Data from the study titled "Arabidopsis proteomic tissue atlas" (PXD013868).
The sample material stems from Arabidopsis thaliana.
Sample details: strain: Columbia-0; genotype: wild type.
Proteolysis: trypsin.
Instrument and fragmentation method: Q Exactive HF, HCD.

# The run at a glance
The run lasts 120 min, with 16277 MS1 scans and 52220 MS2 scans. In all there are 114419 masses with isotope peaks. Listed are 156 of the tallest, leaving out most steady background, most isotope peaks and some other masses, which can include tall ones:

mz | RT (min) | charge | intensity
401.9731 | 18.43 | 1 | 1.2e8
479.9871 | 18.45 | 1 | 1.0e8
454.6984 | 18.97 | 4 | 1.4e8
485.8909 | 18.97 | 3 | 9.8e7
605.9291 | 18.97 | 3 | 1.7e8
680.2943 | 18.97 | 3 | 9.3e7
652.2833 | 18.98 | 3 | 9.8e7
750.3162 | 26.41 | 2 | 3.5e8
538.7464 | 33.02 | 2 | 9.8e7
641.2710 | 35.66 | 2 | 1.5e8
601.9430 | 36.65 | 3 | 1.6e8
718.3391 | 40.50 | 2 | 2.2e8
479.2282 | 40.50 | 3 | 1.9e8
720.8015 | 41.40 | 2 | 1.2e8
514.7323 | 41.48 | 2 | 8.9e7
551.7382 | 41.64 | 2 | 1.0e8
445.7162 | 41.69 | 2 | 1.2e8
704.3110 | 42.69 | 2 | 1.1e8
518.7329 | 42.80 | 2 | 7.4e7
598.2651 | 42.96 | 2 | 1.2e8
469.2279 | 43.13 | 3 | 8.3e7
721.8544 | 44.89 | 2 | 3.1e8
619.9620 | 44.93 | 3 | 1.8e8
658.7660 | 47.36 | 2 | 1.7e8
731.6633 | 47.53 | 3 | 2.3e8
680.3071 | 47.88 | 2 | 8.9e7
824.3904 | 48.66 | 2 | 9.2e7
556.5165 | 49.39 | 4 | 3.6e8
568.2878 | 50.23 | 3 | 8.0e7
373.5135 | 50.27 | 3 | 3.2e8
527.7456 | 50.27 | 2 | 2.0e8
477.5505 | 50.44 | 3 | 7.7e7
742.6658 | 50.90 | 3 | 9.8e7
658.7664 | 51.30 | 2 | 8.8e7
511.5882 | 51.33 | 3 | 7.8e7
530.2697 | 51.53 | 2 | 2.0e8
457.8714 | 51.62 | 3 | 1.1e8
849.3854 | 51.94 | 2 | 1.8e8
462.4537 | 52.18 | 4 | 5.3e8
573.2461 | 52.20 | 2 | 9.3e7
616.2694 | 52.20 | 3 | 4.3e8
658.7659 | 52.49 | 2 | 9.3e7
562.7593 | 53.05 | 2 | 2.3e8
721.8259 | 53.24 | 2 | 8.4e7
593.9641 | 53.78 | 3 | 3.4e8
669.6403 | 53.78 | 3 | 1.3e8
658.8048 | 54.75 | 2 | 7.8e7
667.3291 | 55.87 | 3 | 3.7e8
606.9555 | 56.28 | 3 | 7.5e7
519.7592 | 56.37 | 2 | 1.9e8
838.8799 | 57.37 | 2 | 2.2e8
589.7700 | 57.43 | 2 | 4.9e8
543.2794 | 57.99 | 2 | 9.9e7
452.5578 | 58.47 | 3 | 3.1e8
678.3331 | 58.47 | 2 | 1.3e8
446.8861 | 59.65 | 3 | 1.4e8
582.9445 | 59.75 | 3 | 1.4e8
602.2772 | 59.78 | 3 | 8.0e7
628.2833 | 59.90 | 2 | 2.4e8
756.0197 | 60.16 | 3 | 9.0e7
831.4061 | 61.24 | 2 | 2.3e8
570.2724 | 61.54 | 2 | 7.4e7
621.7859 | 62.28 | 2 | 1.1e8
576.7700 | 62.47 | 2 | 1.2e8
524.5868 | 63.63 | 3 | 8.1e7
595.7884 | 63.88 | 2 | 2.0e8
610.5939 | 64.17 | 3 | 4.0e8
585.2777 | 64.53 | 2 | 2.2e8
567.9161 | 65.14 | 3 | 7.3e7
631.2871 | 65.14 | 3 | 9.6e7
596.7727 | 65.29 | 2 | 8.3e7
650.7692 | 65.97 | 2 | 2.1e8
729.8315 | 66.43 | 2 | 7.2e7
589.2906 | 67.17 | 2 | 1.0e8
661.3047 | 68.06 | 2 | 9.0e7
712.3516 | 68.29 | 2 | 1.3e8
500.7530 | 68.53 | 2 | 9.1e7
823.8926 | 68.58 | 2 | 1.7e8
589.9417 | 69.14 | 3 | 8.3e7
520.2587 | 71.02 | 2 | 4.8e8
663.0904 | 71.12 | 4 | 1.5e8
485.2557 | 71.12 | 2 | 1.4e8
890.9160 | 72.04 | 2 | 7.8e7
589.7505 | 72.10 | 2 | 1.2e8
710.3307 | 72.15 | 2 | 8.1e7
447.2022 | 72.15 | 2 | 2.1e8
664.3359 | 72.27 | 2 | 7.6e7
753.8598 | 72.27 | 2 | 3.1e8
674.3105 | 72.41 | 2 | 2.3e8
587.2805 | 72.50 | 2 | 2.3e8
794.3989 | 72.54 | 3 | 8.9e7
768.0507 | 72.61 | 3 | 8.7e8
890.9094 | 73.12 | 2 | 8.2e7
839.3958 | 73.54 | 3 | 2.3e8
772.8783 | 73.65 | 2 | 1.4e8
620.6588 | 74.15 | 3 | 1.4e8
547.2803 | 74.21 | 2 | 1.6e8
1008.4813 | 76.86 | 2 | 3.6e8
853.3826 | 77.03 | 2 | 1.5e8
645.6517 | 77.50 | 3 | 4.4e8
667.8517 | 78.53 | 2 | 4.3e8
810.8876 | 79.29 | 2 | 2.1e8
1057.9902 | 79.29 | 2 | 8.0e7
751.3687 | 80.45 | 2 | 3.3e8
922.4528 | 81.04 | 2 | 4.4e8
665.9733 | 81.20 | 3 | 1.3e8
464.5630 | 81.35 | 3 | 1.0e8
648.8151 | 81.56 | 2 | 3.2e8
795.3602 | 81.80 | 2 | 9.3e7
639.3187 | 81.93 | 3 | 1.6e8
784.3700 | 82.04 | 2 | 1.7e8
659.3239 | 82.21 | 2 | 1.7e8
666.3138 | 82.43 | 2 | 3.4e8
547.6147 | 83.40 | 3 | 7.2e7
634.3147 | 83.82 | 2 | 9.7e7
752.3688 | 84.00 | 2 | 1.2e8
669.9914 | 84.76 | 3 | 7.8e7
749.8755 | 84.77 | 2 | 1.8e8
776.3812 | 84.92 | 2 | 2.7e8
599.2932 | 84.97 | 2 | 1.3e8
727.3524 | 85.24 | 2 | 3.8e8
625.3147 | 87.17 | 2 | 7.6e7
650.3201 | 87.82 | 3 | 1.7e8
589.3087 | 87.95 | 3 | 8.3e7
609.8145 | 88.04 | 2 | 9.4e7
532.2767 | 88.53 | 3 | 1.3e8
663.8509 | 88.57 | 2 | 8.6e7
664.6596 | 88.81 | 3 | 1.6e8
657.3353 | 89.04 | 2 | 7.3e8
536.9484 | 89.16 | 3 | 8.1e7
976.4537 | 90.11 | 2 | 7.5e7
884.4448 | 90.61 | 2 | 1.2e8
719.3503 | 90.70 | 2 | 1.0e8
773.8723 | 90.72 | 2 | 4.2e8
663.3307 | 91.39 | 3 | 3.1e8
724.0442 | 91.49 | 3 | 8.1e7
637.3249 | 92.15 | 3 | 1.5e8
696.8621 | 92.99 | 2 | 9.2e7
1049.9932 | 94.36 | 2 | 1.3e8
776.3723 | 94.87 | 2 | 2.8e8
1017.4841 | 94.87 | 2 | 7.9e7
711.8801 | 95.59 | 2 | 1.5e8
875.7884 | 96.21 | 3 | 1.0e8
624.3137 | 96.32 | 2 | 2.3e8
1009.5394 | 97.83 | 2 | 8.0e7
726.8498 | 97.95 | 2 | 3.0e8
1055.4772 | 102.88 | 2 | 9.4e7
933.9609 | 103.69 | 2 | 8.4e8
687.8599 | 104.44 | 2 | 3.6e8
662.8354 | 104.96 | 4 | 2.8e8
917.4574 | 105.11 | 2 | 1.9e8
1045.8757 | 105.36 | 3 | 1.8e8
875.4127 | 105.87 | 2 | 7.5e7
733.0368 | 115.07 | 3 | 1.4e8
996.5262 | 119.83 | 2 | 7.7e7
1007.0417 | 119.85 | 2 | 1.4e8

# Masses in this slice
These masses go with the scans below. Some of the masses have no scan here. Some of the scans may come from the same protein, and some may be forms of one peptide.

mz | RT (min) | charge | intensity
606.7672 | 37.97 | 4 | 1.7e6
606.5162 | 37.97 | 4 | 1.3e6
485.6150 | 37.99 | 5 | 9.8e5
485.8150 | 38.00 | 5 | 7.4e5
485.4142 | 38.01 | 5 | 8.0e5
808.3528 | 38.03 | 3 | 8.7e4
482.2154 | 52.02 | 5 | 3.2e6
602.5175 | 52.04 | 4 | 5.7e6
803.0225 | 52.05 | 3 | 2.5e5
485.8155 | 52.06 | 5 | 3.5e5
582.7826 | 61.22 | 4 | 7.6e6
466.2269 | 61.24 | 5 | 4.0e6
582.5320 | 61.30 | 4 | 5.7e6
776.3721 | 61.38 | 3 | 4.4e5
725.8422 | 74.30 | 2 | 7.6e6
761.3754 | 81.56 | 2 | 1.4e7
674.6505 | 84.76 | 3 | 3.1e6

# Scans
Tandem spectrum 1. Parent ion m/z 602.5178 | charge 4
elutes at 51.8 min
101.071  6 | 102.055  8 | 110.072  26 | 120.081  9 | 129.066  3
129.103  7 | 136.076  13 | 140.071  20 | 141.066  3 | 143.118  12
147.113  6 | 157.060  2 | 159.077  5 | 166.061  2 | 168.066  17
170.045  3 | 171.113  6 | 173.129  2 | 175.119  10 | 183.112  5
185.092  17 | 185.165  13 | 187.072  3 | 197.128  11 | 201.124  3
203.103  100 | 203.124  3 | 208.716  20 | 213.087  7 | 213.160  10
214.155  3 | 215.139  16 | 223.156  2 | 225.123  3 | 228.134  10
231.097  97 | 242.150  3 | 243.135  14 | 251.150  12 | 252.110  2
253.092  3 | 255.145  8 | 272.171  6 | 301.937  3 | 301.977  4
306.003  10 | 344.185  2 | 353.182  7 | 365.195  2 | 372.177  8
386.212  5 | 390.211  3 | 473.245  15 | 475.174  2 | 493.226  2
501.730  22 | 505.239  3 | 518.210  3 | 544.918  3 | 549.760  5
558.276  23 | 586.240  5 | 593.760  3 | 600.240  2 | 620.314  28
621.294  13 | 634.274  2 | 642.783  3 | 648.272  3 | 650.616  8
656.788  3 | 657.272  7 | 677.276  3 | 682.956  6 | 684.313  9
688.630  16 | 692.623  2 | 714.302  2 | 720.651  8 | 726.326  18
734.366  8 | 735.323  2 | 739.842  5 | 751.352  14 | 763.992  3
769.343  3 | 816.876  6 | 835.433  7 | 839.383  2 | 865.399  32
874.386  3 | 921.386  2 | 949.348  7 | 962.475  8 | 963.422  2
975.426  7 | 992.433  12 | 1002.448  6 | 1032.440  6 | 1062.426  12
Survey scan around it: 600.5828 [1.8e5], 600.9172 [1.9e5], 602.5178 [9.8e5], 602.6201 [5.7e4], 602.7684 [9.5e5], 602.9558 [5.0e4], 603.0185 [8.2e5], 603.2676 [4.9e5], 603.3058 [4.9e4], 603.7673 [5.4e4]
Marked peaks:
y1 175.12
y2 272.17
y3 386.21
y4 473.25
y5 620.31
y6 751.35
y7 865.40
y8 1002.45
y8^2+ 501.73
y9^2+ 558.28
y11^2+ 684.31
y13^2+ 816.88
y13^3+ 544.92
y14^2+ 874.39
y16^2+ 975.43
y16^3+ 650.62
y17^2+ 1032.44
y17^3+ 688.63
y18^3+ 726.33
y19^3+ 769.34
b2 231.10
b3 344.19
y2-17 255.15
y8-17^2+ 493.23
y9-17^2+ 549.76
y12-17^2+ 739.84
b2-18 213.09
a2 203.10
int EI-28 215.14
int IH-28 223.16
int EI-18 225.12
int IN 228.13
int EI 243.14
int IH 251.15
int HN 252.11
int DH 253.09
int IHN 365.20
int DHQH 518.21
immonium Q 101.07
immonium E 102.06
immonium H 110.07
immonium F 120.08
Peptide call: TEINSDDHQHDIHNMFSNPR
Probability: 99%

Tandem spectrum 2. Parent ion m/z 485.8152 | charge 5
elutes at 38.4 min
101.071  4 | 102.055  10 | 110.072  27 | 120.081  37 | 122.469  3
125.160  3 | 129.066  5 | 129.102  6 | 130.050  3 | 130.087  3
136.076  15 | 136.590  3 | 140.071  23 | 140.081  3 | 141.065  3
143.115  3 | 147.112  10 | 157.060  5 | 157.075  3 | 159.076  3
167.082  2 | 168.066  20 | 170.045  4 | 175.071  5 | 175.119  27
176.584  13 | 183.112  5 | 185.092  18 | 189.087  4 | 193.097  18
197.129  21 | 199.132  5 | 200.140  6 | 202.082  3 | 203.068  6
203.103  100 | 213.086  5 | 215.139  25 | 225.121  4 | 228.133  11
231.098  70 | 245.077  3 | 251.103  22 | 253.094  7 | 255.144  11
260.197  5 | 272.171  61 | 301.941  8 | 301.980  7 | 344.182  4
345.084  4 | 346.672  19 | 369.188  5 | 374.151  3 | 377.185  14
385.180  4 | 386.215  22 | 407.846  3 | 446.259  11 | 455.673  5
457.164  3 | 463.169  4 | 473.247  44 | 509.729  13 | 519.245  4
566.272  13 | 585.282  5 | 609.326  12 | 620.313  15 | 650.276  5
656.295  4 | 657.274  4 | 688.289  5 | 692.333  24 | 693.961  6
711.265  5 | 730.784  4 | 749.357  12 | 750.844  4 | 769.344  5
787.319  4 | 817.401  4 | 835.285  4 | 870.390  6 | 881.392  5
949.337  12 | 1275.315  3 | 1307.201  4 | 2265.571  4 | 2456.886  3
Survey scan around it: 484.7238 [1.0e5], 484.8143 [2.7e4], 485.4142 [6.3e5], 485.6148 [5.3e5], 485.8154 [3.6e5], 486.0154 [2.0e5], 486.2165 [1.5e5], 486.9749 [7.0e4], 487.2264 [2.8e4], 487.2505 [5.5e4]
Marked peaks:
y1 175.12
y2 272.17
y2^2+ 136.59
y3 386.22
y4 473.25
y5 620.31
y7 881.39
y8^2+ 509.73
y9^2+ 566.27
y17^3+ 693.96
b2 231.10
b3 344.18
y2-17 255.14
y3-17 369.19
b2-18 213.09
a2 203.10
int SD-28 175.07
int IN-28 200.14
int NS 202.08
int SD 203.07
int IN 228.13
int DH 253.09
immonium Q 101.07
immonium E 102.06
immonium H 110.07
immonium F 120.08
Peptide call: TEINSDDHQHDIHNM(+15.99)FSNPR picked at isotope +2
Probability: 90%

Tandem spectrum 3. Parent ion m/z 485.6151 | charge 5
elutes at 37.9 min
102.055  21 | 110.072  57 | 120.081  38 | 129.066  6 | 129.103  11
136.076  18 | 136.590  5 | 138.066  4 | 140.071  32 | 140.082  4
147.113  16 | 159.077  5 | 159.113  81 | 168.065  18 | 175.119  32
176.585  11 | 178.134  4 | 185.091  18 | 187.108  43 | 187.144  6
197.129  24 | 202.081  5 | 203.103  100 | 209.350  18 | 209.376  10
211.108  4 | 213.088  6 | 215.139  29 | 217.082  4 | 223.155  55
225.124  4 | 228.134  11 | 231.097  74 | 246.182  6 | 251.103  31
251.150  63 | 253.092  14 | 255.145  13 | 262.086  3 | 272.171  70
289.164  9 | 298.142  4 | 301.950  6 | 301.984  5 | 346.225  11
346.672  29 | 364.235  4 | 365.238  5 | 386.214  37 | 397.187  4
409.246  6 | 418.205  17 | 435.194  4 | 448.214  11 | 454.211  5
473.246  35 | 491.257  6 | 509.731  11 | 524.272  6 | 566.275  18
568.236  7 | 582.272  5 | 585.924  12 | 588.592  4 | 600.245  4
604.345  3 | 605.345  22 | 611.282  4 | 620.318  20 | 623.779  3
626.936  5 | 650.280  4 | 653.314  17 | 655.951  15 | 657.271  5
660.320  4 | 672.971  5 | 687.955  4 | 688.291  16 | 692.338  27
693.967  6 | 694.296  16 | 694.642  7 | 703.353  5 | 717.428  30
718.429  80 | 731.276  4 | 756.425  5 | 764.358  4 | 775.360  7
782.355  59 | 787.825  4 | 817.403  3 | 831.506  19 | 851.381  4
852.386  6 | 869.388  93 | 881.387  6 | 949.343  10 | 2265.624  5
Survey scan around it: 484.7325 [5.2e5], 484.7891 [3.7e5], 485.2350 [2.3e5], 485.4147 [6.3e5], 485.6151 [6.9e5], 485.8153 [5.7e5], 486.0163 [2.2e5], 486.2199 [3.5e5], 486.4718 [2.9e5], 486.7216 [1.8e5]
Marked peaks:
y1 175.12
y2 272.17
y2^2+ 136.59
y3 386.21
y4 473.25
y5 620.32
y7 881.39
y8^2+ 509.73
y9^2+ 566.28
y10^2+ 623.78
y14^3+ 588.59
y15^3+ 626.94
y16^3+ 655.95
y17^3+ 693.97
b2 231.10
y2-17 255.15
y6-64 703.35
b2-18 213.09
b12-18^2+ 694.30
a2 203.10
immonium E 102.06
immonium H 110.07
immonium F 120.08
Peptide call: TEINSDDHQHDIHNM(+15.99)FSNPR picked at isotope +1
Probability: 60%
Runners-up: TEINSDDHEHDIHNM(+15.99)FSNPR - 30%
Likely interfering peptide: VSEEDYVK/2 at m/z 484.73, with y1 147.11, b2 187.11, y2 246.18, y3 409.25, y4 524.27, y5 653.31, y6 782.36, y7 869.39

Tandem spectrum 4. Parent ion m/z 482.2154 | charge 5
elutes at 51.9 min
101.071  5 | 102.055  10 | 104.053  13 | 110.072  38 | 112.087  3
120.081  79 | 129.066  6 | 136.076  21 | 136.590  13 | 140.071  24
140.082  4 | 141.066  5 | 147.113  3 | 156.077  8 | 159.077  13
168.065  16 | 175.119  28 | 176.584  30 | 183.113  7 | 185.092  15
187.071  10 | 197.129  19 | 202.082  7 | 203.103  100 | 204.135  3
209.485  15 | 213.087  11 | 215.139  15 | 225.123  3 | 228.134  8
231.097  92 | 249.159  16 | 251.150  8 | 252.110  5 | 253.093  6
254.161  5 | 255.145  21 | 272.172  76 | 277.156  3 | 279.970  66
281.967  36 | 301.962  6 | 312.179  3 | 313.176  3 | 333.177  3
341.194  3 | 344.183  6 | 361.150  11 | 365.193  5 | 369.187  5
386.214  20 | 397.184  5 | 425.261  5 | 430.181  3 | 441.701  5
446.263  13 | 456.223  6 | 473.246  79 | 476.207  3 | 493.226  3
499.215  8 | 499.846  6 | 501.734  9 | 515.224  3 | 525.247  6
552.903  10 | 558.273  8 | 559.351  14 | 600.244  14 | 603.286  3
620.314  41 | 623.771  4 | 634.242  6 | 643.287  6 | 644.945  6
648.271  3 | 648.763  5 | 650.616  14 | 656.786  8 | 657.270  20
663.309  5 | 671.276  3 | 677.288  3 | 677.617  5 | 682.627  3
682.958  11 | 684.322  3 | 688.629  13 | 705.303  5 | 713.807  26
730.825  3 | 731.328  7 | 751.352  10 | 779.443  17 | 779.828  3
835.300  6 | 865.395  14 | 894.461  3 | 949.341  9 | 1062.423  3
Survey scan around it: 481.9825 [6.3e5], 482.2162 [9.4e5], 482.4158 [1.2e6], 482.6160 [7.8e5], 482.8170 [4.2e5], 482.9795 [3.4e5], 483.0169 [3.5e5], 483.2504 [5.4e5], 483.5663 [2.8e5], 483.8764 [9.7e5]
The same neutral mass as scan 1, in a different charge state and at about the same time. The peaks in common include scan 1's y5, y6, y7, y8^2+, y9^2+, y11^2+, y16^3+ and y17^3+.
Marked peaks:
y1 175.12
y2 272.17
y2^2+ 136.59
y3 386.21
y4 473.25
y5 620.31
y6 751.35
y7 865.40
y8^2+ 501.73
y9^2+ 558.27
y11^2+ 684.32
y16^3+ 650.62
y17^3+ 688.63
b2 231.10
b3 344.18
b14^3+ 552.90
y2-18 254.16
y2-17 255.15
y3-17 369.19
y4-17 456.22
y5-17 603.29
b2-18 213.09
a2 203.10
int NS 202.08
int IN 228.13
int IH 251.15
int HN 252.11
int DH 253.09
int IHN 365.19
immonium Q 101.07
immonium E 102.06
immonium M 104.05
immonium H 110.07
immonium R-17 112.09
immonium F 120.08
Peptide call: TEINSDDHQHDIHNMFSNPR
Probability: 99%

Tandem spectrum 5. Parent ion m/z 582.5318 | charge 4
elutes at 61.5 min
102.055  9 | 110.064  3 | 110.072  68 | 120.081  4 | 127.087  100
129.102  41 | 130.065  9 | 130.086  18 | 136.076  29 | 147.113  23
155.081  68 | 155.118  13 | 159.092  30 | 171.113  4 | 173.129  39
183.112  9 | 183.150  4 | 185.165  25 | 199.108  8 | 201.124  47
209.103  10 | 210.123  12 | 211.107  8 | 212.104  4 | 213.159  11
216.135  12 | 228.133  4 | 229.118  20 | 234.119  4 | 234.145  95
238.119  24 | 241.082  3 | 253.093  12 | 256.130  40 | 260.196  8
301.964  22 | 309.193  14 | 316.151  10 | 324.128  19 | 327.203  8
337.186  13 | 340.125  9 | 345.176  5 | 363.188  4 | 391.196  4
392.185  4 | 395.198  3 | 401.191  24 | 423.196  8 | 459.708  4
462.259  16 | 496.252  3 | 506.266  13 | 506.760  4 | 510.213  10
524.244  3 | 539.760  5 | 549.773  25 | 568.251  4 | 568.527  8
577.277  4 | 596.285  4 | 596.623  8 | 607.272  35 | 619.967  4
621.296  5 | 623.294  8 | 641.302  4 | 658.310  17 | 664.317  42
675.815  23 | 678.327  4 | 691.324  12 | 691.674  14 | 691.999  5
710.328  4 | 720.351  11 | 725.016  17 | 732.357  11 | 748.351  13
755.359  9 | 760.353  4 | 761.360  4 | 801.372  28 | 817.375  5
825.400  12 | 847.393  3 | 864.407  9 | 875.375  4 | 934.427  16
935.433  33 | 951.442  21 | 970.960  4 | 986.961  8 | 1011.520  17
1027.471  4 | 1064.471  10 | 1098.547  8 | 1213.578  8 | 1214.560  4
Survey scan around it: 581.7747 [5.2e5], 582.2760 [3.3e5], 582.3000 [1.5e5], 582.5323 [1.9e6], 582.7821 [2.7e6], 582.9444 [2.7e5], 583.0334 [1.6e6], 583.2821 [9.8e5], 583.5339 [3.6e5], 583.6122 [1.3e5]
Marked peaks:
y1 147.11
y2 234.15
y3 363.19
y4 462.26
y5 577.28
y6 664.32
y7 801.37
y7^2+ 401.19
y9 1011.52
y9^2+ 506.27
y10 1098.55
y10^2+ 549.77
y11 1213.58
y12^2+ 675.82
y13^2+ 732.36
y14^2+ 825.40
y15^3+ 596.29
y16^3+ 619.97
y17^2+ 986.96
y17^3+ 658.31
y18^3+ 691.32
y19^3+ 725.02
b2 155.08
b3 256.13
b7 678.33
b8 864.41
y1-18 129.10
y1-17 130.09
y2-18 216.14
y3-18 345.18
y7-18^2+ 392.19
b3-18 238.12
b4-18 337.19
a2 127.09
a3 228.13
int PT-28 171.11
int TV-28 173.13
int TV-18 183.11
int PT 199.11
int TV 201.12
int AH 209.10
int VE-18 211.11
int VE 229.12
int HD 253.09
int TVD 316.15
int DAH 324.13
int HDS 340.13
int VDAH 423.20
int DAHW 510.21
int PTVDAH 621.30
immonium E 102.06
immonium H 110.07
immonium W 159.09
Peptide call: GPTVDAHWIHDSPIHSDVESK
Probability: 99%

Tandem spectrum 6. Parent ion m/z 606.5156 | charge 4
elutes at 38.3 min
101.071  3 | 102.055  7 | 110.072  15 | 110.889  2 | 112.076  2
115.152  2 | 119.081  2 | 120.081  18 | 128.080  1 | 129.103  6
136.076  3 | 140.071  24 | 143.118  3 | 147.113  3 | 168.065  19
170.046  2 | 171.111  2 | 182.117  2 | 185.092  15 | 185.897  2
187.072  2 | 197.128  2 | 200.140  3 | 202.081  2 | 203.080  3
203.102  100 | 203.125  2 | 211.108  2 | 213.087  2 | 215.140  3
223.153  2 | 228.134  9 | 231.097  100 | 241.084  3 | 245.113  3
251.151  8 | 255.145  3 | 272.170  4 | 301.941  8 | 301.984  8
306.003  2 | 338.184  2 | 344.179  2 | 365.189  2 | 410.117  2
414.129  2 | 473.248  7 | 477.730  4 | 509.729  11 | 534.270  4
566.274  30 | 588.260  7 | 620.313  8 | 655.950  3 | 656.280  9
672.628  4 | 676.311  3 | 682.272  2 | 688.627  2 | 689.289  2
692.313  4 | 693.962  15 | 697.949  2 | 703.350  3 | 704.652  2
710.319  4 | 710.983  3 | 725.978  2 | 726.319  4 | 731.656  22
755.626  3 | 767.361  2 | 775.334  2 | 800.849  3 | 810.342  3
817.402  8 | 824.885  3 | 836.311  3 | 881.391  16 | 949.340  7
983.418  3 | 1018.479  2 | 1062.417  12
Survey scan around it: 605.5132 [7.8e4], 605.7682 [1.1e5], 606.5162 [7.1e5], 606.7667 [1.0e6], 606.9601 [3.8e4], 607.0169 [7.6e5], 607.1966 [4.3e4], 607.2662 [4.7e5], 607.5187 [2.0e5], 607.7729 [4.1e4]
Relative to scan 1, this peptide measures about 15.99 Da heavier. Recurring here: scan 1's b2, b3, y2, y4 and y5. Moved by the same mass, divided by the ion's charge: scan 1's y6 to 767.36, y7 to 881.39, y8^2+ to 509.73, y9^2+ to 566.27, y11^2+ to 692.31.
Marked peaks:
y2 272.17
y4 473.25
y5 620.31
y6 767.36
y7 881.39
y8^2+ 509.73
y9^2+ 566.27
y11^2+ 692.31
y13^2+ 824.89
y16^2+ 983.42
y16^3+ 655.95
y17^3+ 693.96
y18^3+ 731.66
b2 231.10
b3 344.18
y2-17 255.15
y6-64 703.35
y8-64^2+ 477.73
y9-64^2+ 534.27
b2-18 213.09
a2 203.10
int IN-28 200.14
int NS 202.08
int IH-28 223.15
int IN 228.13
int IH 251.15
immonium Q 101.07
immonium E 102.06
immonium H 110.07
immonium F 120.08
Peptide call: TEINSDDHQHDIHNM(+15.99)FSNPR
Probability: 99%

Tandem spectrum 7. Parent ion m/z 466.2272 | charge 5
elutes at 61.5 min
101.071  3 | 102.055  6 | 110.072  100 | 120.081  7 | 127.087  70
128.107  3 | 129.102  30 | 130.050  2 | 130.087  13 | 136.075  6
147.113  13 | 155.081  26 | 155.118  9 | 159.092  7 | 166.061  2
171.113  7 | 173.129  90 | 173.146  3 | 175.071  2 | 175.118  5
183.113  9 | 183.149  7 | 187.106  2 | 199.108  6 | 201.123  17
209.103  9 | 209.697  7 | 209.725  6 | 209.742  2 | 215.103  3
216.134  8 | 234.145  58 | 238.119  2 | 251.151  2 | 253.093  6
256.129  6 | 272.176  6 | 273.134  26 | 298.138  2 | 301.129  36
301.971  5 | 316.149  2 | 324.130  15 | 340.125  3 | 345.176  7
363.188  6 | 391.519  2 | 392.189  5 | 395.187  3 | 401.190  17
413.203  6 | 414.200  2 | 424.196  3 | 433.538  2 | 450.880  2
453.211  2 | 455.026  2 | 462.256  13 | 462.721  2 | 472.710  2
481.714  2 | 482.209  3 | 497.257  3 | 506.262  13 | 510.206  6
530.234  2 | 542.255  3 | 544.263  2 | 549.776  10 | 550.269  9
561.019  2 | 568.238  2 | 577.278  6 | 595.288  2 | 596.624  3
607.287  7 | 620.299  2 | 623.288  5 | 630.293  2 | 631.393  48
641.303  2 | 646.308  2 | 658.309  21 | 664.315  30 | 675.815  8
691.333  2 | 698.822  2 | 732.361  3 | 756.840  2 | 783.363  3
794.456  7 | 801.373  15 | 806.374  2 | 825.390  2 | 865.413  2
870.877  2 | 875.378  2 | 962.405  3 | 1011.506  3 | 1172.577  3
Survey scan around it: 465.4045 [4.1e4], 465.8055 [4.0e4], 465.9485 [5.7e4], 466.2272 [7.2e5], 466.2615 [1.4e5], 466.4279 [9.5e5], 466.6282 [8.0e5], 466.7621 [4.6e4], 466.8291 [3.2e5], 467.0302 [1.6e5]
Same neutral mass as scan 5, in a different charge state and at about the same time. The peaks in common include that scan's y9, y9^2+, y10^2+, y12^2+, y13^2+, y14^2+, y17^3+ and y18^3+.
Marked peaks:
y1 147.11
y2 234.15
y3 363.19
y4 462.26
y5 577.28
y6 664.32
y7 801.37
y7^2+ 401.19
y9 1011.51
y9^2+ 506.26
y10^2+ 549.78
y11^2+ 607.29
y12^2+ 675.82
y12^3+ 450.88
y13^2+ 732.36
y14^2+ 825.39
y17^3+ 658.31
y18^3+ 691.33
b2 155.08
b3 256.13
y1-18 129.10
y1-17 130.09
y2-18 216.13
y3-18 345.18
y6-18 646.31
y7-18 783.36
y7-18^2+ 392.19
y9-18^2+ 497.26
b3-18 238.12
a2 127.09
int PT-28 171.11
int TV-28 173.13
int TV-18 183.11
int VD-28 187.11
int PT 199.11
int TV 201.12
int AH 209.10
int VD 215.10
int IH 251.15
int HD 253.09
int TVD-18 298.14
int TVD 316.15
int DAH 324.13
int HDS 340.13
int PTVD 413.20
int IHDS 453.21
int DAHW 510.21
immonium E 102.06
immonium H 110.07
immonium W 159.09
Peptide call: GPTVDAHWIHDSPIHSDVESK
Probability: 99%

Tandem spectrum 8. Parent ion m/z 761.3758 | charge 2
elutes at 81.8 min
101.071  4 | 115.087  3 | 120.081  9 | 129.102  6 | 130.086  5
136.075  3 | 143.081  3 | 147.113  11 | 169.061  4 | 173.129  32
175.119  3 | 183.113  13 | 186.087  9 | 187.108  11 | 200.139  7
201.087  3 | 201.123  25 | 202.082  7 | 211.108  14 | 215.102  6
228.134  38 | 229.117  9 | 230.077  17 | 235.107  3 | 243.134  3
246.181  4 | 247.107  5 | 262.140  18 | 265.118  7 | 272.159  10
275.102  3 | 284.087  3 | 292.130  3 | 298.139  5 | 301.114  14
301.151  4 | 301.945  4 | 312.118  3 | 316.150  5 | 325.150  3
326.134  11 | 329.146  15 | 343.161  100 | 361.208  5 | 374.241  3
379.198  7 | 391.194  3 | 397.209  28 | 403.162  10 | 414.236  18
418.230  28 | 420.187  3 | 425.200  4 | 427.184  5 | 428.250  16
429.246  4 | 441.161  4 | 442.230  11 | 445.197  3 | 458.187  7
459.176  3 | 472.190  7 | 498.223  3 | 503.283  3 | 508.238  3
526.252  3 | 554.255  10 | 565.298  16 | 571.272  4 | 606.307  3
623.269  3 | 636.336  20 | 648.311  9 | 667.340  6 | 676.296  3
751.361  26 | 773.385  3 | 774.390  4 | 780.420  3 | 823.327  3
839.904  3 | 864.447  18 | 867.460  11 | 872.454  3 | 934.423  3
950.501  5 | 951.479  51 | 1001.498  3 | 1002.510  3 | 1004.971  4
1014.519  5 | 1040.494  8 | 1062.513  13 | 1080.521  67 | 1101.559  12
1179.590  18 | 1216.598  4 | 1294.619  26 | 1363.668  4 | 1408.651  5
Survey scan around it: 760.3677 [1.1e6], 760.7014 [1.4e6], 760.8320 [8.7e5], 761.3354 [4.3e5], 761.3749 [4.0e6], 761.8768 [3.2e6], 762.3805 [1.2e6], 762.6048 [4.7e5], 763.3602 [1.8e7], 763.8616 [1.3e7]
Marked peaks:
y1 147.11
y2 262.14
y3 361.21
y4 418.23
y5 565.30
y6 636.34
y7 751.36
y8 864.45
y9 951.48
y10 1080.52
y11 1179.59
y12 1294.62
y13 1408.65
b2 228.13
b3 343.16
b4 442.23
b5 571.27
y1-18 129.10
y1-17 130.09
y10-18 1062.51
b2-17 211.11
b3-18 325.15
b3-17 326.13
b4-17 425.20
a2 200.14
a4 414.24
int DV-28 187.11
int ND-28 202.08
int DV 215.10
int VE 229.12
int ND 230.08
int VES-18 298.14
int VES 316.15
int NDV 329.15
int NDVE 458.19
immonium F 120.08
Peptide call: LNDVESLDAFGVDK
Probability: 99%
Likely interfering peptide: SLAAEESVEFDVEVDNSGRPK/3 at m/z 760.03, with b2 201.12, b3 272.16, y7 773.39, y8 872.45, y9 1001.50

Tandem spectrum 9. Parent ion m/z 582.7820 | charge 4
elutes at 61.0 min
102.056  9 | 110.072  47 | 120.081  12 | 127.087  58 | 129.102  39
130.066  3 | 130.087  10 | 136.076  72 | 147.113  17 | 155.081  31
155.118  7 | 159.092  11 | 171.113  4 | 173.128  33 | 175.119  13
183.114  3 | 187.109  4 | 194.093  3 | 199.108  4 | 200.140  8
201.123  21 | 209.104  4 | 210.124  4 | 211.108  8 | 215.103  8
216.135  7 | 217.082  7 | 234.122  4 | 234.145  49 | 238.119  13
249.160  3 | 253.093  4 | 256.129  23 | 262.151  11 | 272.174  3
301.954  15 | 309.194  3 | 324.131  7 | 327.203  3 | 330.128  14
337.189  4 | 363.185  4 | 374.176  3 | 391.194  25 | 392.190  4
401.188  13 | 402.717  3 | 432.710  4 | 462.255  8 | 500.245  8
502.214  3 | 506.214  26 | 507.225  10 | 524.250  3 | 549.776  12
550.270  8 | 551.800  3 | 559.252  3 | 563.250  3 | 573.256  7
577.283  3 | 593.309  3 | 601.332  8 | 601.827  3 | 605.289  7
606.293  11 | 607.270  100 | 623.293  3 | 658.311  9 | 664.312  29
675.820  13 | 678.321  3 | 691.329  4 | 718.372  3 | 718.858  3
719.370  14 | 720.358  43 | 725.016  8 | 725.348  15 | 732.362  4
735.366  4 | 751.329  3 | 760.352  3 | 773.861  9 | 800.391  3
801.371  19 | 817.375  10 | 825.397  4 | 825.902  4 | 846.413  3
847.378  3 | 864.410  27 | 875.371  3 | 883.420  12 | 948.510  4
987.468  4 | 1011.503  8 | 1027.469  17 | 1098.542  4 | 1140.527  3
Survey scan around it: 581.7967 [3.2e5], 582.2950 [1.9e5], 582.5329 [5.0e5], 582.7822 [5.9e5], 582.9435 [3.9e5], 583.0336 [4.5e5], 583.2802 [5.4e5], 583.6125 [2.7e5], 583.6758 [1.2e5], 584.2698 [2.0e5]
Marked peaks:
y1 147.11
y2 234.15
y3 363.19
y4 462.26
y5 577.28
y6 664.31
y7 801.37
y7^2+ 401.19
y9 1011.50
y10 1098.54
y10^2+ 549.78
y12^2+ 675.82
y13^2+ 732.36
y14^2+ 825.40
y17^3+ 658.31
y18^3+ 691.33
y19^3+ 725.02
b2 155.08
b3 256.13
b7 678.32
b8 864.41
b8^2+ 432.71
y1-18 129.10
y1-17 130.09
y2-18 216.14
y7-18^2+ 392.19
b3-18 238.12
b4-18 337.19
b11-18^2+ 606.29
a2 127.09
int PT-28 171.11
int TV-28 173.13
int TV-18 183.11
int VD-28 187.11
int PT 199.11
int TV 201.12
int AH 209.10
int VD 215.10
int ES 217.08
int HD 253.09
int DAH 324.13
immonium E 102.06
immonium H 110.07
immonium W 159.09
y19^3+ isotope 725.35
y14^2+ isotope 825.90
Peptide call: GPTVDAHWIHDSPIHSDVESK picked at isotope +1
Probability: 99%

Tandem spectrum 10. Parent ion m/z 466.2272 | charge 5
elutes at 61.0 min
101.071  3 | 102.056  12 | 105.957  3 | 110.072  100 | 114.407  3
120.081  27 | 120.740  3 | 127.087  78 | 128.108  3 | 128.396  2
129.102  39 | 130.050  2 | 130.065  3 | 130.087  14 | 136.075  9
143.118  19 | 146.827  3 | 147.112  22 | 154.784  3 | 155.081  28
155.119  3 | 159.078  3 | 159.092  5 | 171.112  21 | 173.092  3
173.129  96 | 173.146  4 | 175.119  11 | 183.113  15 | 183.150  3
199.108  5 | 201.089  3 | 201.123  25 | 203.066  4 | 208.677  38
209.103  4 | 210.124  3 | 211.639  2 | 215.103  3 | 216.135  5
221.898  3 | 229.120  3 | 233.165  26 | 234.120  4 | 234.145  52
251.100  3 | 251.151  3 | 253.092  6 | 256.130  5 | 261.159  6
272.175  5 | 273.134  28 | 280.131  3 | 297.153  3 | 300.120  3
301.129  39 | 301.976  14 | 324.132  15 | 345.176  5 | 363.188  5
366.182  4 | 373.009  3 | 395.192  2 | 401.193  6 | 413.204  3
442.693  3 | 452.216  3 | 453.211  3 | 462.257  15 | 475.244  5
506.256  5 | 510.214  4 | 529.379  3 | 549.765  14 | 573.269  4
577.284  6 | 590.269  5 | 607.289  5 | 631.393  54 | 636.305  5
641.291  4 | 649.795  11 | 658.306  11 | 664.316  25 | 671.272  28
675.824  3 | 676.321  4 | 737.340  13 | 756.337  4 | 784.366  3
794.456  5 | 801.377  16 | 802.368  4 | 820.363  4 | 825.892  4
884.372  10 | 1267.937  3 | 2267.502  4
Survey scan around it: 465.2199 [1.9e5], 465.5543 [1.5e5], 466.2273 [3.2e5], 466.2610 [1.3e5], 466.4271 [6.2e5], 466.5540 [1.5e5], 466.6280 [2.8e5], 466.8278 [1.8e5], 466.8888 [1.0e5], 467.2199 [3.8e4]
Same precursor as scan 7. The peaks in common include that scan's y5, y6, y7, y7^2+, y9^2+, y11^2+, y12^2+ and y17^3+.
Marked peaks:
y1 147.11
y2 234.15
y3 363.19
y4 462.26
y5 577.28
y6 664.32
y7 801.38
y7^2+ 401.19
y9^2+ 506.26
y11^2+ 607.29
y12^2+ 675.82
y17^3+ 658.31
b2 155.08
b3 256.13
y1-18 129.10
y1-17 130.09
y2-18 216.14
y3-18 345.18
y3-18^2+ 173.09
b5-18 452.22
b12-18^2+ 649.80
a2 127.09
int DSP 300.12
int DAH 324.13
int PTVD 413.20
int IHDS 453.21
int DAHW 510.21
immonium E 102.06
immonium H 110.07
immonium W 159.09
y12^2+ isotope 676.32
Peptide call: GPTVDAHWIHDSPIHSDVESK
Probability: 99%

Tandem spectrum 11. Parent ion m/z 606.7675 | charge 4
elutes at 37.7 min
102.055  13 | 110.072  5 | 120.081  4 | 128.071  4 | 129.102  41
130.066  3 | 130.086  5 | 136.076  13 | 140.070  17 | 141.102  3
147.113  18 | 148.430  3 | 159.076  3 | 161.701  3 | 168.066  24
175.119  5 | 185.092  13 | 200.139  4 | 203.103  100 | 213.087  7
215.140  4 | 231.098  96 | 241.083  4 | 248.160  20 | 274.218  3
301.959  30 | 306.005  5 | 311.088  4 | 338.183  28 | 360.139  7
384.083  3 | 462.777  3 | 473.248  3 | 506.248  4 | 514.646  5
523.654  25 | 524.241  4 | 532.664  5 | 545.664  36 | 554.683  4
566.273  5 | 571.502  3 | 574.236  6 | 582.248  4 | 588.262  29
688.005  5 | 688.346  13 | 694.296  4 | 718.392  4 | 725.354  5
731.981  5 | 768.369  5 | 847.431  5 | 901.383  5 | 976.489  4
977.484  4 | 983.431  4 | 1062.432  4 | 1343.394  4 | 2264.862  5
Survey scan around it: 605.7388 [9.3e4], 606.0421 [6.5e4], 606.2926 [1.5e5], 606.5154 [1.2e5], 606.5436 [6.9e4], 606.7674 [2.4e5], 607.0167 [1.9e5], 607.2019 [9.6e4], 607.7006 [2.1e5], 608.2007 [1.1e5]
Marked peaks:
y1 175.12
y4 473.25
y9^2+ 566.27
b2 231.10
b2-18 213.09
b12-18^2+ 694.30
a2 203.10
immonium E 102.06
immonium H 110.07
immonium F 120.08
Peptide call: TEINSDDHQHDIHNM(+15.99)FSNPR picked at isotope +1
Probability: 75%
Runners-up: TEINSDDHEHDIHNM(+15.99)FSNPR - 10%

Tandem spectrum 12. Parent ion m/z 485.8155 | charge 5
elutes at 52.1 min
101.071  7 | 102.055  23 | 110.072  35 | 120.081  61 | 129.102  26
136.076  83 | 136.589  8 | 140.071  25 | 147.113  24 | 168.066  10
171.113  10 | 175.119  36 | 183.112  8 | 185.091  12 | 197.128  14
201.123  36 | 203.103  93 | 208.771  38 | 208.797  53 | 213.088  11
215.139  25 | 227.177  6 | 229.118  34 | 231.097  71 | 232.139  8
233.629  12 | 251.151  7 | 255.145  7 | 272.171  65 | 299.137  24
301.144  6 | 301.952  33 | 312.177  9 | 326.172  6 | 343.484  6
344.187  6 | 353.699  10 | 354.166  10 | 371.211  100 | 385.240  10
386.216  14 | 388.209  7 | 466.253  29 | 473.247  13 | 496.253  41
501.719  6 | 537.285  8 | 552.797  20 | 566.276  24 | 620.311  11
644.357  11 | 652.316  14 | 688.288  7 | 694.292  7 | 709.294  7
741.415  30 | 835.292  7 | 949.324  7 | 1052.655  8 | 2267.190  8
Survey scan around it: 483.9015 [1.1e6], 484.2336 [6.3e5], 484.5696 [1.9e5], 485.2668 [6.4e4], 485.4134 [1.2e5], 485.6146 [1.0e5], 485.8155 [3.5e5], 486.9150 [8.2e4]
Marked peaks:
y1 175.12
y2 272.17
y2^2+ 136.59
y3 386.22
y4 473.25
y5 620.31
y9^2+ 566.28
b2 231.10
b3 344.19
y2-17 255.15
b2-18 213.09
b3-18 326.17
b12-18^2+ 694.29
a2 203.10
int SNP 299.14
immonium Q 101.07
immonium E 102.06
immonium H 110.07
immonium F 120.08
Peptide call: TEINSDDHQHDIHNM(+15.99)FSNPR picked at isotope +2
Probability: 85%

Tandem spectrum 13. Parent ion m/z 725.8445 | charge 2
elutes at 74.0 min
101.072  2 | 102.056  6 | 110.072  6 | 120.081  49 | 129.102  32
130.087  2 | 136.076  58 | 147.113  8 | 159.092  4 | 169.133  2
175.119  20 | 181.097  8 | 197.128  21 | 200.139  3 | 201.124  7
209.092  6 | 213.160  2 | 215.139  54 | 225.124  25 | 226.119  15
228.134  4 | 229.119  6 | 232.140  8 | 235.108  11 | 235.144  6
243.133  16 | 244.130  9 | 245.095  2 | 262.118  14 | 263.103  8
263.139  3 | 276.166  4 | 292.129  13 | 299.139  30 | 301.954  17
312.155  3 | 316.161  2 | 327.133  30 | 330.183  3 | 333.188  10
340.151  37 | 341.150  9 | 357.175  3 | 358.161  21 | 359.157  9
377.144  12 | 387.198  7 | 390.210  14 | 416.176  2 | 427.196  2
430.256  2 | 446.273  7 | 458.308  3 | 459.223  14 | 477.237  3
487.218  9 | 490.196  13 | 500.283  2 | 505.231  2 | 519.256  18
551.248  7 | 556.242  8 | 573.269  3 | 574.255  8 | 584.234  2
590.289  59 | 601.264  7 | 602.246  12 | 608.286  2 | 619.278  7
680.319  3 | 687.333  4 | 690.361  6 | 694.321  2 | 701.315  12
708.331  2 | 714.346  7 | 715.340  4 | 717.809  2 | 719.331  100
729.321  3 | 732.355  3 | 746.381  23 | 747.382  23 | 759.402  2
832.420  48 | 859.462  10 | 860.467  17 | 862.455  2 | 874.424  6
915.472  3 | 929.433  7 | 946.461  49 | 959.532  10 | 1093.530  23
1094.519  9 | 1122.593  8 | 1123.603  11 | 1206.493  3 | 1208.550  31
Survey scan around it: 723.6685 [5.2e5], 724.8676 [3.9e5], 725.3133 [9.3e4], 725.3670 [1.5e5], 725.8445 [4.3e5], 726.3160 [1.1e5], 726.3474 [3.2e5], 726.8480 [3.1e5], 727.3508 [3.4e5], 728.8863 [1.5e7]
Marked peaks:
y1 175.12
y2 276.17
y3 390.21
y4 519.26
y5 590.29
y6 719.33
y7 832.42
y8 946.46
y9 1093.53
y10 1208.55
b2 243.13
b3 358.16
b4 505.23
b5 619.28
b6 732.36
y5-17 573.27
y6-18 701.32
y8-17 929.43
b2-18 225.12
b3-18 340.15
b4-18 487.22
b5-18 601.26
b5-17 602.25
b6-18 714.35
a1 102.06
a2 215.14
a4 477.24
int NI-28 200.14
int LD-28 201.12
int NI 228.13
int LD 229.12
int DF-28 235.11
int FN 262.12
int DF 263.10
int NIE 357.18
int DFN 377.14
int AENT 416.18
immonium F 120.08
Peptide call: ELDFNIEAENTR
Probability: 99%

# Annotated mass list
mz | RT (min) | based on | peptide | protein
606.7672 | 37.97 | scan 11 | TEINSDDHQHDIHNM(+15.99)FSNPR picked at isotope +1 (uncertain) | ABC1 family protein (F4KIJ2), if the peptide is right
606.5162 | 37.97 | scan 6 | TEINSDDHQHDIHNM(+15.99)FSNPR | ABC1 family protein (F4KIJ2)
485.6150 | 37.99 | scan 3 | TEINSDDHQHDIHNM(+15.99)FSNPR picked at isotope +1 (uncertain) | ABC1 family protein (F4KIJ2), if the peptide is right
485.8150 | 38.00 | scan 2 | TEINSDDHQHDIHNM(+15.99)FSNPR picked at isotope +2 | ABC1 family protein (F4KIJ2)
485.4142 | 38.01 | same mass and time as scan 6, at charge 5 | TEINSDDHQHDIHNM(+15.99)FSNPR | ABC1 family protein (F4KIJ2)
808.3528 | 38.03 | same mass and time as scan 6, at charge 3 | TEINSDDHQHDIHNM(+15.99)FSNPR | ABC1 family protein (F4KIJ2)
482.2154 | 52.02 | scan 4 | TEINSDDHQHDIHNMFSNPR | ABC1 family protein (F4KIJ2)
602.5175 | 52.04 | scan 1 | TEINSDDHQHDIHNMFSNPR | ABC1 family protein (F4KIJ2)
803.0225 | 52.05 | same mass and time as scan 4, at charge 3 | TEINSDDHQHDIHNMFSNPR | ABC1 family protein (F4KIJ2)
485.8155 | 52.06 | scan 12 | TEINSDDHQHDIHNM(+15.99)FSNPR picked at isotope +2 | ABC1 family protein (F4KIJ2)
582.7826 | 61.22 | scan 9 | GPTVDAHWIHDSPIHSDVESK picked at isotope +1 | ABC1 family protein (F4KIJ2)
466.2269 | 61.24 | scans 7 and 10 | GPTVDAHWIHDSPIHSDVESK | ABC1 family protein (F4KIJ2)
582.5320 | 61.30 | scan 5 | GPTVDAHWIHDSPIHSDVESK | ABC1 family protein (F4KIJ2)
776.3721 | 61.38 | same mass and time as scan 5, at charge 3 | GPTVDAHWIHDSPIHSDVESK | ABC1 family protein (F4KIJ2)
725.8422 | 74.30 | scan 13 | ELDFNIEAENTR | ABC1 family protein (F4KIJ2)
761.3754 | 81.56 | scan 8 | LNDVESLDAFGVDK | ABC1 family protein (F4KIJ2)
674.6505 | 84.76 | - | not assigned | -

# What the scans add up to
- Scans 1, 2, 4, 5, 6, 7, 8, 9, 10, 12 and 13: 4 peptides of ABC1 family protein (At5g24810, F4KIJ2). These scans cover residues 273-284, 330-343, 537-557 and 915-934 of its 1040 residues. Scans 3 and 11 may belong here too.